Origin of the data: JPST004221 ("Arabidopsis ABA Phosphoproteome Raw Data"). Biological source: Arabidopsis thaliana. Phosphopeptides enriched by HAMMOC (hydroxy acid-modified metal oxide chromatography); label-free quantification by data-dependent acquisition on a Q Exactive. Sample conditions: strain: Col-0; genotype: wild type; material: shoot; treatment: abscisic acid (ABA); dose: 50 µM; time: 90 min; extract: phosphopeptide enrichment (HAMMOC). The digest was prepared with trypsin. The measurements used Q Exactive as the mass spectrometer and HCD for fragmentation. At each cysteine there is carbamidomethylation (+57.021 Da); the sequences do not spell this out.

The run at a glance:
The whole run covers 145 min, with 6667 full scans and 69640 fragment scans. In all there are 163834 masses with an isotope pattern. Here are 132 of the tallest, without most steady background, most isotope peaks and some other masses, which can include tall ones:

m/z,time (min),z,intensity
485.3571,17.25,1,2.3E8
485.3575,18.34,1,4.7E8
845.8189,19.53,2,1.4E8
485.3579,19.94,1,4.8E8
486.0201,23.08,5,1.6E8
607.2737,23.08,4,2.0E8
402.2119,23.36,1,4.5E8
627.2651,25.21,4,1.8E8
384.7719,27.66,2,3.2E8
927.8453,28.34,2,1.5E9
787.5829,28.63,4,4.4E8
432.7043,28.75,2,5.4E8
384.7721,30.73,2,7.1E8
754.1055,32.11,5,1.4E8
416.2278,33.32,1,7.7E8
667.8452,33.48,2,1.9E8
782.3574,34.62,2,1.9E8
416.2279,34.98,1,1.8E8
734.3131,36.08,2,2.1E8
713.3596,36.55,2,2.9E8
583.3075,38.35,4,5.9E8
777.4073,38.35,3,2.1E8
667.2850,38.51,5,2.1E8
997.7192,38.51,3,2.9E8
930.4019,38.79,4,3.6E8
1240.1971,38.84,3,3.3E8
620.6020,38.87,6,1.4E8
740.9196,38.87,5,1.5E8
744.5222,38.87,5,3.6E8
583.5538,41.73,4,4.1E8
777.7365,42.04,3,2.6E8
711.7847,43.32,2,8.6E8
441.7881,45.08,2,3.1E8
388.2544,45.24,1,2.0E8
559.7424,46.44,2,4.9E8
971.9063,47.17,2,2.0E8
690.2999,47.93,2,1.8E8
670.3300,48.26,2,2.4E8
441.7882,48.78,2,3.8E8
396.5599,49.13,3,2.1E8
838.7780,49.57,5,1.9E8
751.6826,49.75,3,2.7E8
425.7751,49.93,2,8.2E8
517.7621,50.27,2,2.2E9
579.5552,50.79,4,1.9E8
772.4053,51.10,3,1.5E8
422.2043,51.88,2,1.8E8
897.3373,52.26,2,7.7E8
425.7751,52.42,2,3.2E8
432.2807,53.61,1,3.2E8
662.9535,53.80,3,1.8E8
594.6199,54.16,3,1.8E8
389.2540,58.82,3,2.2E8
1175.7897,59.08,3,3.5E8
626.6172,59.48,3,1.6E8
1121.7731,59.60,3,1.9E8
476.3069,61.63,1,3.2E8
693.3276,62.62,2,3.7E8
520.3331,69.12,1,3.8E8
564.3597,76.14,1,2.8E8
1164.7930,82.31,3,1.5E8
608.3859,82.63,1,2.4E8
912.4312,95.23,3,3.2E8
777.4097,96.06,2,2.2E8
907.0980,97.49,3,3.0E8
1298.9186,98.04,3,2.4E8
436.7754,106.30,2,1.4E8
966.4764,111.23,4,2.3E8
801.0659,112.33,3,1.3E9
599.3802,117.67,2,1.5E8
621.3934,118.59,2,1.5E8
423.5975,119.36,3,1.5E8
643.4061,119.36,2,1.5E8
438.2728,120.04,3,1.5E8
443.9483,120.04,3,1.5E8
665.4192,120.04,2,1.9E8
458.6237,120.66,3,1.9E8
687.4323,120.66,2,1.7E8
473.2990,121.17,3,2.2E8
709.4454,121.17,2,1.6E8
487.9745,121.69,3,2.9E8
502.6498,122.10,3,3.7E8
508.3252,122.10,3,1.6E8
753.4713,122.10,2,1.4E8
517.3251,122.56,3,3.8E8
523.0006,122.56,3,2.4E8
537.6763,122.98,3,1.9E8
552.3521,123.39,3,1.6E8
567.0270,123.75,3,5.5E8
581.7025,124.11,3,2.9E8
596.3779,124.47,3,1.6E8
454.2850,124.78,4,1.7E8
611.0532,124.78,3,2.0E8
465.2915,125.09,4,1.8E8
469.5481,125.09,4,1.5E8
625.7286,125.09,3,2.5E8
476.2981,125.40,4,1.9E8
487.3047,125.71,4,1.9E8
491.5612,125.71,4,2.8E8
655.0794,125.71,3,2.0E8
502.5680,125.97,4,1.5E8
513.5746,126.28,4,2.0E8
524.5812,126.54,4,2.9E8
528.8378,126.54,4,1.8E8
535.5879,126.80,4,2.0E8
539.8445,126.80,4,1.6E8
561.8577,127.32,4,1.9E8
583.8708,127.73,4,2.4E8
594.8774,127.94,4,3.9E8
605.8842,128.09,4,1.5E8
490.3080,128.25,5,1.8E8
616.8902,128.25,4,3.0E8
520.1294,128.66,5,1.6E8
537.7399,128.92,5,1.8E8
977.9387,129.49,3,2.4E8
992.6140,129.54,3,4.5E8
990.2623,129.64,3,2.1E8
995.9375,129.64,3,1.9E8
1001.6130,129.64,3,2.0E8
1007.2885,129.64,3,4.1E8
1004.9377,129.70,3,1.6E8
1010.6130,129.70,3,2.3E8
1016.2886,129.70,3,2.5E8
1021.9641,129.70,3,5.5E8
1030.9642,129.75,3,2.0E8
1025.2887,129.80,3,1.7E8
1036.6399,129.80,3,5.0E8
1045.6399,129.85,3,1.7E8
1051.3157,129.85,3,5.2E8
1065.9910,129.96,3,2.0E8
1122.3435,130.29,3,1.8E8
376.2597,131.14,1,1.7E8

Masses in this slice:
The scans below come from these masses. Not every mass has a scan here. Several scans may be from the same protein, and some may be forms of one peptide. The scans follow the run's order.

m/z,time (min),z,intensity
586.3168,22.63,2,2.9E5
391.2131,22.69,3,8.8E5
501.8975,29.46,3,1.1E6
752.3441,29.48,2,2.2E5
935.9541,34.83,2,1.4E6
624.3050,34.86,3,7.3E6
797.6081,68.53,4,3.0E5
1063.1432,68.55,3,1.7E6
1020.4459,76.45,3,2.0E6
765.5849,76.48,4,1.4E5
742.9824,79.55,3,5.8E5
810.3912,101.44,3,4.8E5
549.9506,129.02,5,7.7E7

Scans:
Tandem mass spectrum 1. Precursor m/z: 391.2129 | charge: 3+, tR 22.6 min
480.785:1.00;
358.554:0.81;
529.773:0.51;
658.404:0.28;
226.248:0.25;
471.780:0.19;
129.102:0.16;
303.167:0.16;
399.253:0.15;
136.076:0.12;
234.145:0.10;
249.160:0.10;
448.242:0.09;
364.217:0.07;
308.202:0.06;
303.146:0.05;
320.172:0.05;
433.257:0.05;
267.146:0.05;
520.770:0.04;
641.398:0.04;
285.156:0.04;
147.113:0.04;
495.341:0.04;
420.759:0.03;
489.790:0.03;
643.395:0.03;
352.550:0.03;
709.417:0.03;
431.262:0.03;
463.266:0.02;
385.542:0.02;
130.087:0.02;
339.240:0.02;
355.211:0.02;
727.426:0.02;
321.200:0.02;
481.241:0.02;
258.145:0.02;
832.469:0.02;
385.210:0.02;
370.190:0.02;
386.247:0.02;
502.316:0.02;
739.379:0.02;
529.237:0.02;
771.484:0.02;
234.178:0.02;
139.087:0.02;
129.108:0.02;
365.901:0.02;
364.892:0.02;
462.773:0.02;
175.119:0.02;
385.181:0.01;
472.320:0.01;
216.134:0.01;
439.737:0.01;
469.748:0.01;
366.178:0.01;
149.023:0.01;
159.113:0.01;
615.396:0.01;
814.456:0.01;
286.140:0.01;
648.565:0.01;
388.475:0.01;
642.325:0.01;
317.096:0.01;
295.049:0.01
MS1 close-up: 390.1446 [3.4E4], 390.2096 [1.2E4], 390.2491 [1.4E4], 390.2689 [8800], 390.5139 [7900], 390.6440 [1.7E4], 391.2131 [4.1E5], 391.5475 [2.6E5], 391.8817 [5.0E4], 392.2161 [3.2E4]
Identified fragments:
129.102  y(1)-18
130.087  y(1)-17
136.076  immonium Y
147.113  y(1)
216.134  y(2)-18
234.145  y(2)
249.160  a(2)
303.167  y(3)-98
320.172  YR internal
321.200  y(6)-98^2+
339.240  PLK internal
358.554  precursor-98^3+
370.190  y(6)^2+
385.210  precursor-18^3+
385.542  precursor-17^3+
386.247  b(6)^2+
399.253  y(7)-98^2+
420.759  b(7)-98^2+
431.262  y(4)-98
433.257  b(3)
439.737  y(7)-17^2+
448.242  y(7)^2+
469.748  b(7)^2+
480.785  y(8)-98^2+
495.341  RPLK internal
520.770  y(8)-18^2+
529.237  y(4)
529.773  y(8)^2+
615.396  a(5)
641.398  y(6)-98
642.325  y(5)
643.395  b(5)
739.379  y(6)
771.484  b(6)
Top hit: LYRPLKS(+79.97)SK (confidence 98%)

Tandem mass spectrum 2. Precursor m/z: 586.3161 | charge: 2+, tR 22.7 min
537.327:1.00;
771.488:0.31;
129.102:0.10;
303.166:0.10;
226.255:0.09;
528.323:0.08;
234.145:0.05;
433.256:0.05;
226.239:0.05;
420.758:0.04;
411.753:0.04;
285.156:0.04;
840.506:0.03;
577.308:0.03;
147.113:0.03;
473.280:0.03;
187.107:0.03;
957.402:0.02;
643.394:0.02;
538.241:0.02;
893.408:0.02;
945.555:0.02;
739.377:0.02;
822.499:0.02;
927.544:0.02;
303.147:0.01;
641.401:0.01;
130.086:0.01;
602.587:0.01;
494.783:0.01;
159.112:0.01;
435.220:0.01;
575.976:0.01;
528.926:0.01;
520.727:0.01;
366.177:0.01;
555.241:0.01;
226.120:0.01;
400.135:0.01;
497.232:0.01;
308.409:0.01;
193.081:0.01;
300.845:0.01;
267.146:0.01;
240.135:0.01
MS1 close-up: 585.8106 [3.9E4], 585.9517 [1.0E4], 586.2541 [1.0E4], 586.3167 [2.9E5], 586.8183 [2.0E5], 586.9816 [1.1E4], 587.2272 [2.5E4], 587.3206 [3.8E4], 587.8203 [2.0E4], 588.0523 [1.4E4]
Same neutral mass as scan 1, at another charge and at about the same time. The peaks in common include that scan's b(3), b(5), b(6), y(1), y(2) and y(6).
Identified fragments:
129.102  y(1)-18
130.086  y(1)-17
147.113  y(1)
234.145  y(2)
303.166  y(3)-98
420.758  b(7)-98^2+
433.256  b(3)
537.327  precursor-98^2+
577.308  precursor-18^2+
641.401  y(6)-98
643.394  b(5)
739.377  y(6)
771.488  b(6)
840.506  b(7)-98
927.544  b(8)-98
Top hit: LYRPLKS(+79.97)SK (confidence 99%)

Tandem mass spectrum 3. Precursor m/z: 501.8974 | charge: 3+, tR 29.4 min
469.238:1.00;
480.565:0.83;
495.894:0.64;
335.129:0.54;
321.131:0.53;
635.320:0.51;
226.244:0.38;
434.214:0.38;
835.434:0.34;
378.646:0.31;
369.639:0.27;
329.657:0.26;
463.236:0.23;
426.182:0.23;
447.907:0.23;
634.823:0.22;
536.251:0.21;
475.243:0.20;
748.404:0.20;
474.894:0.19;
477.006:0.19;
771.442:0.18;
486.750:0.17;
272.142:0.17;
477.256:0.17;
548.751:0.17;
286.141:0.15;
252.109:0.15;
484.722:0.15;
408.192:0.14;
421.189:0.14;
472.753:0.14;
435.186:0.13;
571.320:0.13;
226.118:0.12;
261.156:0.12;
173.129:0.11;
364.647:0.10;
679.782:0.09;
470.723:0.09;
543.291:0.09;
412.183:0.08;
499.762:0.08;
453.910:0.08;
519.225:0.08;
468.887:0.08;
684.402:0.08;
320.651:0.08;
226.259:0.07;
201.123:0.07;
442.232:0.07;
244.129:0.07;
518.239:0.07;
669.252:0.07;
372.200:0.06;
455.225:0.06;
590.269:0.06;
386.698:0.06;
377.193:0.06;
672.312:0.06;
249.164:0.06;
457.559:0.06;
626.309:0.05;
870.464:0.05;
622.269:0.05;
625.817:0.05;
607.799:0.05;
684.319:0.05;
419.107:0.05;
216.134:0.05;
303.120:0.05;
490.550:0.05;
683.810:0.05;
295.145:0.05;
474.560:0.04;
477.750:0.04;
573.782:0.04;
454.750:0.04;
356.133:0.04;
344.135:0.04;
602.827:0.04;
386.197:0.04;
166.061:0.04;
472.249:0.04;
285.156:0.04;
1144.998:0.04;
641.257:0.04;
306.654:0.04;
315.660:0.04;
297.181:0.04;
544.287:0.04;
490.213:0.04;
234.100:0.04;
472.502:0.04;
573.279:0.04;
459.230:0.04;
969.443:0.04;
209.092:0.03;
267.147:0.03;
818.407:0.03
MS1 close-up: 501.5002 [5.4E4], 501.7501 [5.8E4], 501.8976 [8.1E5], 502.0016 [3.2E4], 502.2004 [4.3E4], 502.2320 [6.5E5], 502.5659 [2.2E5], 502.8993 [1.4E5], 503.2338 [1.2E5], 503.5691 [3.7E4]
Identified fragments:
173.129  SL-28 internal
201.123  SL internal
234.100  b(2)-18
244.129  y(2)-17
252.109  b(2)
261.156  y(2)
286.141  b(5)-98^2+
321.131  b(3)-98
329.657  b(6)-98^2+
335.129  b(5)^2+
369.639  b(6)-18^2+
378.646  b(6)^2+
386.197  b(7)-98^2+
408.192  y(3)
419.107  b(3)
426.182  b(7)-18^2+
434.214  b(4)-98
435.186  b(7)^2+
454.750  y(8)-64^2+
469.238  precursor-98^3+
472.249  y(4)-64
477.750  y(8)-18^2+
480.565  precursor-64^3+
484.722  b(8)^2+
486.750  y(8)^2+
495.894  precursor-18^3+
499.762  b(9)-98^2+
518.239  y(4)-18
519.225  y(4)-17
536.251  y(4)
543.291  y(9)^2+
548.751  b(9)^2+
571.320  y(5)-64
573.279  b(10)-98^2+
573.782  b(10)-98^2+ isotope
622.269  b(10)^2+
634.823  y(11)-98^2+
635.320  y(5)
641.257  a(5)
669.252  b(5)
683.810  y(11)^2+
684.402  y(6)-64
748.404  y(6)
818.407  y(7)-17
835.434  y(7)
870.464  b(8)-98
Top hit: HNS(+79.97)IHSLVQM(+15.99)NK (confidence 99%)

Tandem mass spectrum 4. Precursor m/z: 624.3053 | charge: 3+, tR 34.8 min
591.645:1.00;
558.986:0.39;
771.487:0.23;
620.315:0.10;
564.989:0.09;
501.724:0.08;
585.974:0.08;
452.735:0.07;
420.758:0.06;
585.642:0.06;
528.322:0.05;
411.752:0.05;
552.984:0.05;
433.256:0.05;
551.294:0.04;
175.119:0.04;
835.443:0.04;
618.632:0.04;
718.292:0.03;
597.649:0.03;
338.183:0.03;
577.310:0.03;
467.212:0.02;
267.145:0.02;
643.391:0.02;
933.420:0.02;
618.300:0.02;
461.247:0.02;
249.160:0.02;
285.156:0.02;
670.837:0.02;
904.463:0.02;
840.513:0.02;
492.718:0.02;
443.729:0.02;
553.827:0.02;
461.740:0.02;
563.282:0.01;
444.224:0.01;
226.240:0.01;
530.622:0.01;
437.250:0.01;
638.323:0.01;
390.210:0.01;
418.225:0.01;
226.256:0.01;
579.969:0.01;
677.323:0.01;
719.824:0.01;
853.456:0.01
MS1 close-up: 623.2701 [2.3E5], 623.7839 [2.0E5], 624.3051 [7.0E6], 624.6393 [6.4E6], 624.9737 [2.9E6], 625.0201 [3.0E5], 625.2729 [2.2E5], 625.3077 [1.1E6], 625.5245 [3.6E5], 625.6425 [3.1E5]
Relative to scan 2, the neutral mass is about 699.28 Da heavier. Shared peaks include scan 2's b(3), b(5) and b(6). Shifted by that mass: scan 2's y(2) to 933.420 (y(7) here).
Identified fragments:
175.119  y(1)
249.160  a(2)
338.183  y(2)
418.225  y(7)-98^2+
420.758  b(7)-98^2+
433.256  b(3)
437.250  y(3)
467.212  y(7)^2+
501.724  y(8)-98^2+
528.322  b(9)-98^2+
551.294  y(4)
577.310  b(9)^2+
591.645  precursor-98^3+
618.300  precursor-18^3+
618.632  precursor-17^3+
620.315  y(5)-98
643.391  b(5)
670.837  y(11)-98^2+
718.292  y(5)
719.824  y(11)^2+
771.487  b(6)
835.443  y(7)-98
840.513  b(7)-98
933.420  y(7)
Top hit: LYRPLKS(+79.97)SKS(+79.97)NVYR (confidence 98%)

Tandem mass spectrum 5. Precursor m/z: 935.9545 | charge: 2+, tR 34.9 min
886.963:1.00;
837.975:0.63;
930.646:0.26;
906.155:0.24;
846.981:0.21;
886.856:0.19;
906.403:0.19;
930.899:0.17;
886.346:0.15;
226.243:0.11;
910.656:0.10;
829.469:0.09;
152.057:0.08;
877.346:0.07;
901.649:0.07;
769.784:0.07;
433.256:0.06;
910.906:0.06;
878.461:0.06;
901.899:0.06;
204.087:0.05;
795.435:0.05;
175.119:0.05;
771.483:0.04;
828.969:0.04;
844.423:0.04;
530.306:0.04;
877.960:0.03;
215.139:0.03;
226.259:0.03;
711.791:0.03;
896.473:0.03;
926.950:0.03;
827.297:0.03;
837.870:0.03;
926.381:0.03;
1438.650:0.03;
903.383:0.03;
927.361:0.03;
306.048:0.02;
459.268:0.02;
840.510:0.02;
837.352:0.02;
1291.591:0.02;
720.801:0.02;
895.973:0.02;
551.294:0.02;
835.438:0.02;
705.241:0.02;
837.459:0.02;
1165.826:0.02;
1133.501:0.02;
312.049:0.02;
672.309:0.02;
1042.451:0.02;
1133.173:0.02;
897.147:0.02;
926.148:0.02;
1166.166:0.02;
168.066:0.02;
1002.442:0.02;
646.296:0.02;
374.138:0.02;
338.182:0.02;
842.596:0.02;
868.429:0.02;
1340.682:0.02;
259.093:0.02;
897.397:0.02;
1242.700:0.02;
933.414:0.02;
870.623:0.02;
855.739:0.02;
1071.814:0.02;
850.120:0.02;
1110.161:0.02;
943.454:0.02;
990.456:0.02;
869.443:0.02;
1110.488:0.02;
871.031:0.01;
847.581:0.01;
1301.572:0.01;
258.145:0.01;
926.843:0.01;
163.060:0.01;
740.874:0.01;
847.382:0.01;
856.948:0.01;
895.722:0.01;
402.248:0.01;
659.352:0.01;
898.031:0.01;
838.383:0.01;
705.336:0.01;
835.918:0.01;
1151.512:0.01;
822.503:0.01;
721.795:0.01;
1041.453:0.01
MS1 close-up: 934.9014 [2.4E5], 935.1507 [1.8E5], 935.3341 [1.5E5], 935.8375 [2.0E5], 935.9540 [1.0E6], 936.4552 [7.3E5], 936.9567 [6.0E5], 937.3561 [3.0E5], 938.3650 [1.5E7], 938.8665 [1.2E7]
Same neutral mass as scan 4, in a different charge state and at about the same time. Recurring here: scan 4's b(3), b(6), y(1), y(2), y(4) and y(7).
Identified fragments:
175.119  y(1)
338.182  y(2)
433.256  b(3)
530.306  b(4)
551.294  y(4)
771.483  b(6)
835.438  y(7)-98
840.510  b(7)-98
886.963  precursor-98^2+
926.950  precursor-18^2+
933.414  y(7)
1002.442  y(8)-98
1340.682  y(11)-98
1438.650  y(11)
Top hit: LYRPLKS(+79.97)SKS(+79.97)NVYR (confidence 60%); or LYRPLKS(+79.97)S(+79.97)KSNVYR (confidence 40%)
The doubt is over which residue is modified.

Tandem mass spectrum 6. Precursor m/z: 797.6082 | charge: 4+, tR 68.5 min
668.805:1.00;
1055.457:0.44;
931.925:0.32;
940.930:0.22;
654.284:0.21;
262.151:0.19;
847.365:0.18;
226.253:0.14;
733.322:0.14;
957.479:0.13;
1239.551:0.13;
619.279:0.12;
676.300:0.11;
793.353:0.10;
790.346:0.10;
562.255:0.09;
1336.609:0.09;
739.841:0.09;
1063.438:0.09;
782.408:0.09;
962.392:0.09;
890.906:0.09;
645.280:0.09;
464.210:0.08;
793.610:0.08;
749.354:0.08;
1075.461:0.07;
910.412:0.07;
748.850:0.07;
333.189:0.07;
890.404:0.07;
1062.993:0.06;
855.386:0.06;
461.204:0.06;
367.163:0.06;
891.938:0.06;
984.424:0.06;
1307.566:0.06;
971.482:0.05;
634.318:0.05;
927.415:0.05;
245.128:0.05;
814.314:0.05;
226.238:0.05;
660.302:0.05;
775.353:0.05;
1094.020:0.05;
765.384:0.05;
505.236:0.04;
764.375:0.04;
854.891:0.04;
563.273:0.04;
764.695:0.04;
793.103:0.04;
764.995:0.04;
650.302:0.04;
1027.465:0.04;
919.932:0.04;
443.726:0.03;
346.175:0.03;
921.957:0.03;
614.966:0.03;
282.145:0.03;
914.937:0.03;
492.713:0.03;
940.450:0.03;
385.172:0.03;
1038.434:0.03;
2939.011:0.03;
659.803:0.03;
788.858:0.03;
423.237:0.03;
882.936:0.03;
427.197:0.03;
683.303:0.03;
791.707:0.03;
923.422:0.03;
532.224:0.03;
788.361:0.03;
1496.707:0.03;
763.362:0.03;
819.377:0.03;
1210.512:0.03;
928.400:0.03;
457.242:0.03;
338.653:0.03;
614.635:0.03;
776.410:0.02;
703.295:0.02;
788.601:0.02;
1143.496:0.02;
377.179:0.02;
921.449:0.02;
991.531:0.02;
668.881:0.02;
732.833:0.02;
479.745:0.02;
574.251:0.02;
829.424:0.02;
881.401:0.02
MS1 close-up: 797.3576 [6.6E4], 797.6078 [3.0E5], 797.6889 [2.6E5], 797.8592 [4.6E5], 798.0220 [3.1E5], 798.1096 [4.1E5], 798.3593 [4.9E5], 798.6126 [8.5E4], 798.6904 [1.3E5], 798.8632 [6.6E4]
Identified fragments:
333.189  y(3)
338.653  y(8)^2+
346.175  TPF internal
367.163  y(9)^2+
385.172  PDAT internal
457.242  b(4)
461.204  PFTD internal
505.236  y(5)
532.224  y(13)^2+
562.255  y(6)
619.279  y(7)
645.280  y(15)-18^2+
654.284  y(15)^2+
676.300  y(8)
683.303  b(12)-18^2+
733.322  y(9)
739.841  b(13)-18^2+
748.850  b(13)^2+
749.354  b(13)^2+ isotope
788.361  b(7)-17
788.858  b(14)-17^2+
790.346  y(10)
793.103  precursor-18^4+
793.353  precursor-17^4+
793.610  precursor-17^4+ isotope
847.365  y(11)
854.891  b(15)^2+
855.386  b(15)^2+ isotope
881.401  b(16)-18^2+
890.404  b(16)^2+
890.906  b(16)^2+ isotope
891.938  b(17)-98^2+
931.925  b(17)-18^2+
940.930  b(17)^2+
962.392  y(12)
1062.993  b(19)^2+
1063.438  y(13)
1210.512  y(14)
1307.566  y(15)
1496.707  b(13)
Top hit: KVNDQYGRS(+79.97)PASLPDATPFTDGGGGGGGDTGR (confidence 60%); or KVNDQYGRSPAS(+79.97)LPDATPFTDGGGGGGGDTGR (confidence 35%)
The doubt is over which residue is modified.

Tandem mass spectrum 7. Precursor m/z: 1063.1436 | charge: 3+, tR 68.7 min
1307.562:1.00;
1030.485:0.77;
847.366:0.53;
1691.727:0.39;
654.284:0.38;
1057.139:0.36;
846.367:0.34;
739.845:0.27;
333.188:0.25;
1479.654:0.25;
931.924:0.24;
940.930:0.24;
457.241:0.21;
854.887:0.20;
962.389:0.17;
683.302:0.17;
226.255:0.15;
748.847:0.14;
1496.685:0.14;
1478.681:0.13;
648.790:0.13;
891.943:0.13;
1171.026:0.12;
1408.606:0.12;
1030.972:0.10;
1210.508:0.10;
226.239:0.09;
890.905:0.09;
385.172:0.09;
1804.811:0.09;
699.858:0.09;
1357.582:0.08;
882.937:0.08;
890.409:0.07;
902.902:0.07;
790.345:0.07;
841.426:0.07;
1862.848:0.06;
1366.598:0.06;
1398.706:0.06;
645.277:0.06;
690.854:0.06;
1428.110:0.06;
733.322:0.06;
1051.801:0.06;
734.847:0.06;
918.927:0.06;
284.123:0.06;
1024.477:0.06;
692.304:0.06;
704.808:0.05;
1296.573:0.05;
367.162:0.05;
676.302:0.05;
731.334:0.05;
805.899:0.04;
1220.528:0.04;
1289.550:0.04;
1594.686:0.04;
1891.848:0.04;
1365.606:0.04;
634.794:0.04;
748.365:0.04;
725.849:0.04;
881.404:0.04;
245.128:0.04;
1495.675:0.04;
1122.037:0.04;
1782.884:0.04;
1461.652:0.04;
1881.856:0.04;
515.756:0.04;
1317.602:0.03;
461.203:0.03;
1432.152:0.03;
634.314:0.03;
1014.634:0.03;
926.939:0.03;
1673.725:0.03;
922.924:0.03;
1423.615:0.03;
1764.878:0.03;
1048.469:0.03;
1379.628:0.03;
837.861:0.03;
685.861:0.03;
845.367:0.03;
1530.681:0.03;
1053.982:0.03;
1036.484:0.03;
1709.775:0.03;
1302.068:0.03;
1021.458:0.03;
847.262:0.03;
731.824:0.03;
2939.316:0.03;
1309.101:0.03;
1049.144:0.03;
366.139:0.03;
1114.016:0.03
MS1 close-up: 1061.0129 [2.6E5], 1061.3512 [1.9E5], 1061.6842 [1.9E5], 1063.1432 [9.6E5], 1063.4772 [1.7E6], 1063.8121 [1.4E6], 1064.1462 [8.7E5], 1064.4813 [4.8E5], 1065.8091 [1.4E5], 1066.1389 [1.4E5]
Identified fragments:
245.128  PF internal
284.123  PDA internal
333.188  y(3)
367.162  y(9)^2+
385.172  PDAT internal
457.241  b(4)
461.203  PFTD internal
515.756  b(9)-98^2+
645.277  y(15)-18^2+
648.790  b(11)^2+
654.284  y(15)^2+
676.302  y(8)
683.302  b(12)-18^2+
692.304  b(12)^2+
699.858  b(13)-98^2+
704.808  y(16)^2+
731.334  b(6)-17
733.322  y(9)
739.845  b(13)-18^2+
748.365  b(6)
748.847  b(13)^2+
790.345  y(10)
805.899  b(15)-98^2+
837.861  y(19)-17^2+
841.426  b(16)-98^2+
846.367  y(19)^2+
847.366  y(11)
854.887  b(15)^2+
881.404  b(16)-18^2+
890.409  b(16)^2+
890.905  b(16)^2+ isotope
891.943  b(17)-98^2+
902.902  y(20)^2+
931.924  b(17)-18^2+
940.930  b(17)^2+
962.389  y(12)
1021.458  y(23)-18^2+
1053.982  b(19)-18^2+
1057.139  precursor-18^3+
1122.037  b(21)-98^2+
1171.026  b(21)^2+
1210.508  y(14)
1220.528  y(26)^2+
1289.550  y(15)-18
1296.573  b(11)
1302.068  y(27)^2+
1307.562  y(15)
1357.582  y(28)-17^2+
1365.606  b(12)-18
1366.598  b(12)-18 isotope
1398.706  b(13)-98
1408.606  y(16)
1423.615  y(29)^2+
1428.110  b(29)^2+
1461.652  y(17)-18
1478.681  b(13)-18
1479.654  y(17)
1496.685  b(13)
1594.686  y(18)
1673.725  y(19)-18
1691.727  y(19)
1782.884  b(17)-98
1804.811  y(20)
1862.848  b(17)-18
1891.848  y(21)
Top hit: KVNDQYGRS(+79.97)PASLPDATPFTDGGGGGGGDTGR (confidence 98%)

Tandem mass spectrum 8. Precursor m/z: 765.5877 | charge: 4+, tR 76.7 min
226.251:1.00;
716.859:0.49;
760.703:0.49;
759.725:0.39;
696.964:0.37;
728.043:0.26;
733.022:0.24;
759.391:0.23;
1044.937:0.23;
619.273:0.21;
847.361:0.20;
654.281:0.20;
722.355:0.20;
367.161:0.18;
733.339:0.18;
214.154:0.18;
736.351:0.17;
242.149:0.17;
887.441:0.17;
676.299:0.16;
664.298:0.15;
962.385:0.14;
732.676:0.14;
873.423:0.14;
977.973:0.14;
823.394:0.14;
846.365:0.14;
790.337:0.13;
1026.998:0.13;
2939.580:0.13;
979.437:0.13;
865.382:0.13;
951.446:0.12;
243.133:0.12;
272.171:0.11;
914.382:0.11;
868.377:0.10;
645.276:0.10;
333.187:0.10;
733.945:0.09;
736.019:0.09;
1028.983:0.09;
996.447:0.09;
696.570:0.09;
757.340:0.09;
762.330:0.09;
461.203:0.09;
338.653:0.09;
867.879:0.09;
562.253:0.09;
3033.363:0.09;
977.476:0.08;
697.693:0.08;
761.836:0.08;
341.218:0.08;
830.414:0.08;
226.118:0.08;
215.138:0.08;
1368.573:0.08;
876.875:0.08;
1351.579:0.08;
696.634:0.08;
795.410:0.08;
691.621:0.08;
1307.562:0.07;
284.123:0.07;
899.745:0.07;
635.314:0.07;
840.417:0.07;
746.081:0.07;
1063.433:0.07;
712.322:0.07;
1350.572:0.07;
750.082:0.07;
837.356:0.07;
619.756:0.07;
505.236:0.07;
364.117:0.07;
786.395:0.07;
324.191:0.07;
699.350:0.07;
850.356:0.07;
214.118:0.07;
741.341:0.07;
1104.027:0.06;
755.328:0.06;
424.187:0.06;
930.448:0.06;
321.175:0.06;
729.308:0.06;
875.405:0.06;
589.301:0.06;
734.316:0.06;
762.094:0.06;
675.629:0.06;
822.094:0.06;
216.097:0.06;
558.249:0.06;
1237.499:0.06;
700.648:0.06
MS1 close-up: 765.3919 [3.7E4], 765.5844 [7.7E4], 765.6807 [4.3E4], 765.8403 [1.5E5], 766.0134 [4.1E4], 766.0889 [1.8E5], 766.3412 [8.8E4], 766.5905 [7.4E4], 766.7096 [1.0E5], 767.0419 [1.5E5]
Compared with scan 7, this peptide measures about 128.09 Da lighter. The peaks in common include scan 7's y(8), y(9)^2+, y(10), y(11), y(12), y(15), y(15)^2+ and y(19)^2+. Shifted by that mass, divided by the ion's charge: that scan's b(13) to 1368.573 (b(12) here), b(17)^2+ to 876.875 (b(16)^2+ here).
Identified fragments:
214.118  b(2)
216.097  y(4)-17^2+
284.123  PDA internal
333.187  y(3)
338.653  y(8)^2+
367.161  y(9)^2+
424.187  y(11)^2+
461.203  PFTD internal
505.236  y(5)
562.253  y(6)
619.273  y(7)
619.756  b(11)-17^2+
645.276  y(15)-18^2+
654.281  y(15)^2+
676.299  y(8)
733.339  b(13)^2+
790.337  y(10)
837.356  y(19)-18^2+
846.365  y(19)^2+
847.361  y(11)
867.879  b(16)-18^2+
868.377  y(27)^3+
876.875  b(16)^2+
962.385  y(12)
1063.433  y(13)
1237.499  b(11)-18
1307.562  y(15)
1350.572  b(12)-18
1351.579  b(12)-17
1368.573  b(12)
Top hit: VNDQYGRS(+79.97)PASLPDATPFTDGGGGGGGDTGR (confidence 65%); or VNDQY(+79.97)GRSPASLPDATPFTDGGGGGGGDTGR (confidence 30%)
The doubt is over which residue is modified.

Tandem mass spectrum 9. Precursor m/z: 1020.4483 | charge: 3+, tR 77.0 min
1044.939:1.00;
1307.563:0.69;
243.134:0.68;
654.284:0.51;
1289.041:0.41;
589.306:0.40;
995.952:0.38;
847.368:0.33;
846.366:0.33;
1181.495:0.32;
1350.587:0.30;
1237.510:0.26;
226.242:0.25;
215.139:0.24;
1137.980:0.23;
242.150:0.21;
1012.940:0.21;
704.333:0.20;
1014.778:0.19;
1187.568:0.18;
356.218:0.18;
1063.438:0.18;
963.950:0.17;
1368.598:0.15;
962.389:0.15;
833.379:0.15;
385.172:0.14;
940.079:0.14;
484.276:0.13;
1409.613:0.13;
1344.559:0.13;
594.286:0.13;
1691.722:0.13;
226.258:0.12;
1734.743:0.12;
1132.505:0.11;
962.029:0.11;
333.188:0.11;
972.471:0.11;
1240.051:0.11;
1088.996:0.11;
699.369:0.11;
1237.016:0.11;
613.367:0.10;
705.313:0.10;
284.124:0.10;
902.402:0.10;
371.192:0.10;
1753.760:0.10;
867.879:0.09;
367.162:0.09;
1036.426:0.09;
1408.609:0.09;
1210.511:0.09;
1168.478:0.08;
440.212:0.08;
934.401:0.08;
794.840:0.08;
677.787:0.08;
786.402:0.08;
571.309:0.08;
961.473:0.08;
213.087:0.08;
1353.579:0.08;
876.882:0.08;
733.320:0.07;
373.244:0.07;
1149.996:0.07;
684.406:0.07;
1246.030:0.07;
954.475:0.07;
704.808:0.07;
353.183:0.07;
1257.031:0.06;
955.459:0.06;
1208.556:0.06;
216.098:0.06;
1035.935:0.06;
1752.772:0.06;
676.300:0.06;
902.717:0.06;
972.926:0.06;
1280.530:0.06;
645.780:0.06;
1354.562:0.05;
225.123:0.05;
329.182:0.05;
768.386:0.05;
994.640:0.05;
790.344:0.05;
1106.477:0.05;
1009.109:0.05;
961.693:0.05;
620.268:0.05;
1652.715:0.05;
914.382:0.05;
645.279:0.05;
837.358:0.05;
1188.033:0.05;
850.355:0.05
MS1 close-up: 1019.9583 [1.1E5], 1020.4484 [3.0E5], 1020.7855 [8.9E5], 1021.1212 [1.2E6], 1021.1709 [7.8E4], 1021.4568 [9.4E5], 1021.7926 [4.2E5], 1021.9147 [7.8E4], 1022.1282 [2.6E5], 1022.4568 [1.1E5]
Against scan 7, the neutral mass is about 128.09 Da lighter. The peaks in common include scan 7's y(12), y(14), y(15), y(15)^2+, y(16), y(16)^2+, y(19) and y(19)^2+. Shifted by that mass, divided by the ion's charge: that scan's b(6) to 620.268 (b(5) here), b(11) to 1168.478 (b(10) here), b(13) to 1368.598 (b(12) here), b(17)^2+ to 876.882 (b(16)^2+ here).
Identified fragments:
216.098  y(4)-17^2+
284.124  PDA internal
333.188  y(3)
367.162  y(9)^2+
385.172  PDAT internal
620.268  b(5)
645.279  y(15)-18^2+
645.780  y(15)-18^2+ isotope
654.284  y(15)^2+
676.300  y(8)
704.808  y(16)^2+
705.313  y(16)^2+ isotope
733.320  y(9)
790.344  y(10)
837.358  y(19)-18^2+
846.366  y(19)^2+
847.368  y(11)
867.879  b(16)-18^2+
876.882  b(16)^2+
962.389  y(12)
1063.438  y(13)
1168.478  b(10)
1210.511  y(14)
1237.510  b(11)-18
1307.563  y(15)
1350.587  b(12)-18
1368.598  b(12)
1408.609  y(16)
1409.613  y(16) isotope
1691.722  y(19)
1734.743  b(16)-18
1752.772  b(16)
1753.760  b(16) isotope
Top hit: VNDQYGRS(+79.97)PASLPDATPFTDGGGGGGGDTGR (confidence 95%); or VNDQY(+79.97)GRSPASLPDATPFTDGGGGGGGDTGR (confidence 5%)
The doubt is over which residue is modified.

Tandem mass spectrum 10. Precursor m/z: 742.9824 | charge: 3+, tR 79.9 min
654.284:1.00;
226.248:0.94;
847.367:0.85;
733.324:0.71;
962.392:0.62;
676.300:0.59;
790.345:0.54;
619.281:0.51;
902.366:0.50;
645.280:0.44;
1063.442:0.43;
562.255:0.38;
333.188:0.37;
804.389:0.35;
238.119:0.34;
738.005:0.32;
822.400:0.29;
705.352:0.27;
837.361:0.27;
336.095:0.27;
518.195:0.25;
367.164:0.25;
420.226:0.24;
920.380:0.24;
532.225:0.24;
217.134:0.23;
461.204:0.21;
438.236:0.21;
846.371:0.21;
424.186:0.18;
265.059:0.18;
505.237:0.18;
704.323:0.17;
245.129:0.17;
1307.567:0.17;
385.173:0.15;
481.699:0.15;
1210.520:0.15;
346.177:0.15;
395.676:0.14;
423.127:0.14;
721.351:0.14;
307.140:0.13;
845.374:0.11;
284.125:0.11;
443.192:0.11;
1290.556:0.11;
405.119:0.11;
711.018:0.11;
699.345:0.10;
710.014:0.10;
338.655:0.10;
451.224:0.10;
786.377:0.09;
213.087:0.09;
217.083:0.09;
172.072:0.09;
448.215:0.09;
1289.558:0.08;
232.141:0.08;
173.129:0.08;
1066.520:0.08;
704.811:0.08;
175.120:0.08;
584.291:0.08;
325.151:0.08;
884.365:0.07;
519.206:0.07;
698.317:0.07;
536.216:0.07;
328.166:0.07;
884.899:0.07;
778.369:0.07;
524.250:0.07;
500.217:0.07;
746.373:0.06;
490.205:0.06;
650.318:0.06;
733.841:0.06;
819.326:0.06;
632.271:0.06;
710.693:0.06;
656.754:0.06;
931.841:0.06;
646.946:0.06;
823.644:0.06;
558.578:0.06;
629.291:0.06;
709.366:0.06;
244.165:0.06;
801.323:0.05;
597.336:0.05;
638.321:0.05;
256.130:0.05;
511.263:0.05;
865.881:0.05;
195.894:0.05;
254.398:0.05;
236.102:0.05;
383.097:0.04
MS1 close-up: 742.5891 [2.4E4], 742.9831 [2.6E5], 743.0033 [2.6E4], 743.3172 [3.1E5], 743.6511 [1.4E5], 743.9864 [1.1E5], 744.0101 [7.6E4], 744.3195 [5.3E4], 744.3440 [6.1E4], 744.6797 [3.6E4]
Against scan 9, the neutral mass is about 832.40 Da lighter. The peaks in common include scan 9's y(11), y(12), y(13), y(14), y(15), y(15)^2+, y(16)^2+ and y(19)^2+. Shifted by that mass: scan 9's b(16) to 920.380 (b(9) here).
Identified fragments:
172.072  GGG internal
175.120  y(1)
213.087  PD internal
217.083  TD internal
217.134  PF-28 internal
232.141  y(2)
238.119  b(3)-98
245.129  PF internal
256.130  PAS internal
265.059  b(2)
284.125  PDA internal
325.151  b(4)-98
328.166  TPF-18 internal
333.188  y(3)
336.095  b(3)
338.655  y(8)^2+
346.177  TPF internal
367.164  y(9)^2+
385.173  PDAT internal
395.676  y(10)^2+
405.119  b(4)-18
423.127  b(4)
424.186  y(11)^2+
438.236  b(5)-98
448.215  y(4)
461.204  PFTD internal
481.699  y(12)^2+
505.237  y(5)
518.195  b(5)-18
532.225  y(13)^2+
536.216  b(5)
562.255  y(6)
619.281  y(7)
629.291  PDATPF internal
645.280  y(15)-18^2+
650.318  b(7)-98
654.284  y(15)^2+
676.300  y(8)
704.811  y(16)^2+
721.351  b(8)-98
733.324  y(9)
790.345  y(10)
801.323  b(8)-18
819.326  b(8)
822.400  b(9)-98
837.361  y(19)-18^2+
846.371  y(19)^2+
847.367  y(11)
902.366  b(9)-18
920.380  b(9)
962.392  y(12)
1063.442  y(13)
1066.520  b(11)-98
1210.520  y(14)
1289.558  y(15)-18
1290.556  y(15)-18 isotope
1307.567  y(15)
Top hit: S(+79.97)PASLPDATPFTDGGGGGGGDTGR (confidence 80%); or SPAS(+79.97)LPDATPFTDGGGGGGGDTGR (confidence 15%)
The doubt is over which residue is modified.

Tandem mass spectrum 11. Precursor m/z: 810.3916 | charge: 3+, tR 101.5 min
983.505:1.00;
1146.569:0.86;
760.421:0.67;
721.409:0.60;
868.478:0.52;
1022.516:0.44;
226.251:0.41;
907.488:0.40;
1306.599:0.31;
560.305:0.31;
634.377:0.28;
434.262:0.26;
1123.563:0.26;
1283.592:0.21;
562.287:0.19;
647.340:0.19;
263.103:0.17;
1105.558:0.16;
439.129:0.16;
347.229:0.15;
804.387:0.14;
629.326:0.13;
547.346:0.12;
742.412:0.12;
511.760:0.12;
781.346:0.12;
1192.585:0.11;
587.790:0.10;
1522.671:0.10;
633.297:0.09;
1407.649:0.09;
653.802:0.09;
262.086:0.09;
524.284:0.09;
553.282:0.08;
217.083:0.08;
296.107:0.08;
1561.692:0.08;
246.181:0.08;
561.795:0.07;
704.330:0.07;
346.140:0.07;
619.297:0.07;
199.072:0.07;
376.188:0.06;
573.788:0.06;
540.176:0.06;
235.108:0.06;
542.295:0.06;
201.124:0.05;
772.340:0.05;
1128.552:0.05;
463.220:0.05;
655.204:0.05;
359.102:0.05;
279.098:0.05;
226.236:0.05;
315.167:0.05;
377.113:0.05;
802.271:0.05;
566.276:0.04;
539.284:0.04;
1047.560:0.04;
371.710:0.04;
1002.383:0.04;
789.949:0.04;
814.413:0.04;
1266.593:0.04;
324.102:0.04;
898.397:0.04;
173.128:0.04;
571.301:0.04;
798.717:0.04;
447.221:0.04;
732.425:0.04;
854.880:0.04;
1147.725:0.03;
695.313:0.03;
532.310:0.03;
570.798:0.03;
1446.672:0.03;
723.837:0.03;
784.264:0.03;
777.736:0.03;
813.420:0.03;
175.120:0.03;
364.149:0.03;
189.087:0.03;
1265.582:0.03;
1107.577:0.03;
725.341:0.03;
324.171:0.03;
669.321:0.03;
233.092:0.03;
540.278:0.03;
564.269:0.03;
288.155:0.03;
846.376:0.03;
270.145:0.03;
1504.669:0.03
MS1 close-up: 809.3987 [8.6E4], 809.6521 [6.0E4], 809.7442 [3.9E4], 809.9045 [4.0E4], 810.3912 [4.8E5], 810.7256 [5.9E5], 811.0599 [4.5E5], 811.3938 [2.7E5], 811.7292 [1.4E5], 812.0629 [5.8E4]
Identified fragments:
173.128  SI-28 internal
189.087  ST internal
199.072  DT-18 internal
201.124  SI internal
217.083  DT internal
235.108  FS internal
246.181  y(2)
262.086  TC internal
263.103  FD internal
270.145  SSI-18 internal
279.098  YD internal
288.155  SSI internal
296.107  CY-28 internal
315.167  b(7)-18^2+
324.102  CY internal
324.171  b(7)^2+
346.140  FDT-18 internal
347.229  y(3)
359.102  DTC-18 internal
364.149  FDT internal
371.710  b(8)-18^2+
376.188  LFD internal
377.113  DTC internal
434.262  y(4)
439.129  CYD internal
447.221  b(5)
463.220  SLFD internal
511.760  b(10)^2+
532.310  a(6)
540.176  DTCY internal
542.295  b(6)-18
547.346  y(5)
553.282  b(11)-18^2+
560.305  b(6)
562.287  b(11)^2+
573.788  y(10)^2+
629.326  b(7)-18
633.297  b(12)-18^2+
634.377  y(6)
647.340  b(7)
653.802  y(11)^2+
704.330  y(12)^2+
721.409  y(7)
723.837  b(13)^2+
732.425  a(8)
742.412  b(8)-18
760.421  b(8)
772.340  b(14)-18^2+
781.346  b(14)^2+
804.387  precursor-18^3+
854.880  b(15)^2+
868.478  y(8)
898.397  b(16)^2+
907.488  b(9)
983.505  y(9)
1022.516  b(10)
1105.558  b(11)-18
1123.563  b(11)
1128.552  y(10)-18
1146.569  y(10)
1265.582  b(12)-18
1266.593  b(12)-18 isotope
1283.592  b(12)
1306.599  y(11)
1407.649  y(12)
1504.669  y(13)-18
1522.671  y(13)
1561.692  b(14)
Top hit: KGSSSISLFDTCYDFSSLSTVK (confidence 99%)

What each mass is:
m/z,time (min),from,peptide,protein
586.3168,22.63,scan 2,LYRPLKS(+79.97)SK,ARO4
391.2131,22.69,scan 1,LYRPLKS(+79.97)SK,ARO4
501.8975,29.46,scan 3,HNS(+79.97)IHSLVQM(+15.99)NK,ARO4
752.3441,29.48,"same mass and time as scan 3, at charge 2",HNS(+79.97)IHSLVQM(+15.99)NK,ARO4
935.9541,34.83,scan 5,LYRPLKS(+79.97)SKS(+79.97)NVYR (site uncertain),ARO4
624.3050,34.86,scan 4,LYRPLKS(+79.97)SKS(+79.97)NVYR,ARO4
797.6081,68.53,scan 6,KVNDQYGRS(+79.97)PASLPDATPFTDGGGGGGGDTGR (site uncertain),AMPD
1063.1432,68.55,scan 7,KVNDQYGRS(+79.97)PASLPDATPFTDGGGGGGGDTGR,AMPD
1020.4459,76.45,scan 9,VNDQYGRS(+79.97)PASLPDATPFTDGGGGGGGDTGR (site uncertain),AMPD
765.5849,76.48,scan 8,VNDQYGRS(+79.97)PASLPDATPFTDGGGGGGGDTGR (site uncertain),AMPD
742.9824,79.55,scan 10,S(+79.97)PASLPDATPFTDGGGGGGGDTGR (site uncertain),AMPD
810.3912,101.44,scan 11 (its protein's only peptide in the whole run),KGSSSISLFDTCYDFSSLSTVK,ASPG1 (rests on one peptide)
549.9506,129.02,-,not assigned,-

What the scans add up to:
- Scans 1, 2, 3, 4 and 5: 3 peptides of Armadillo repeat only 4 (ARO4, Q38957). These scans cover residues 305-316 and 326-339 of its 615 residues.
- Scans 6, 7, 8, 9 and 10: 3 peptides of AMP deaminase (AMPD, O80452). These scans cover residues 65-96 of its 839 residues.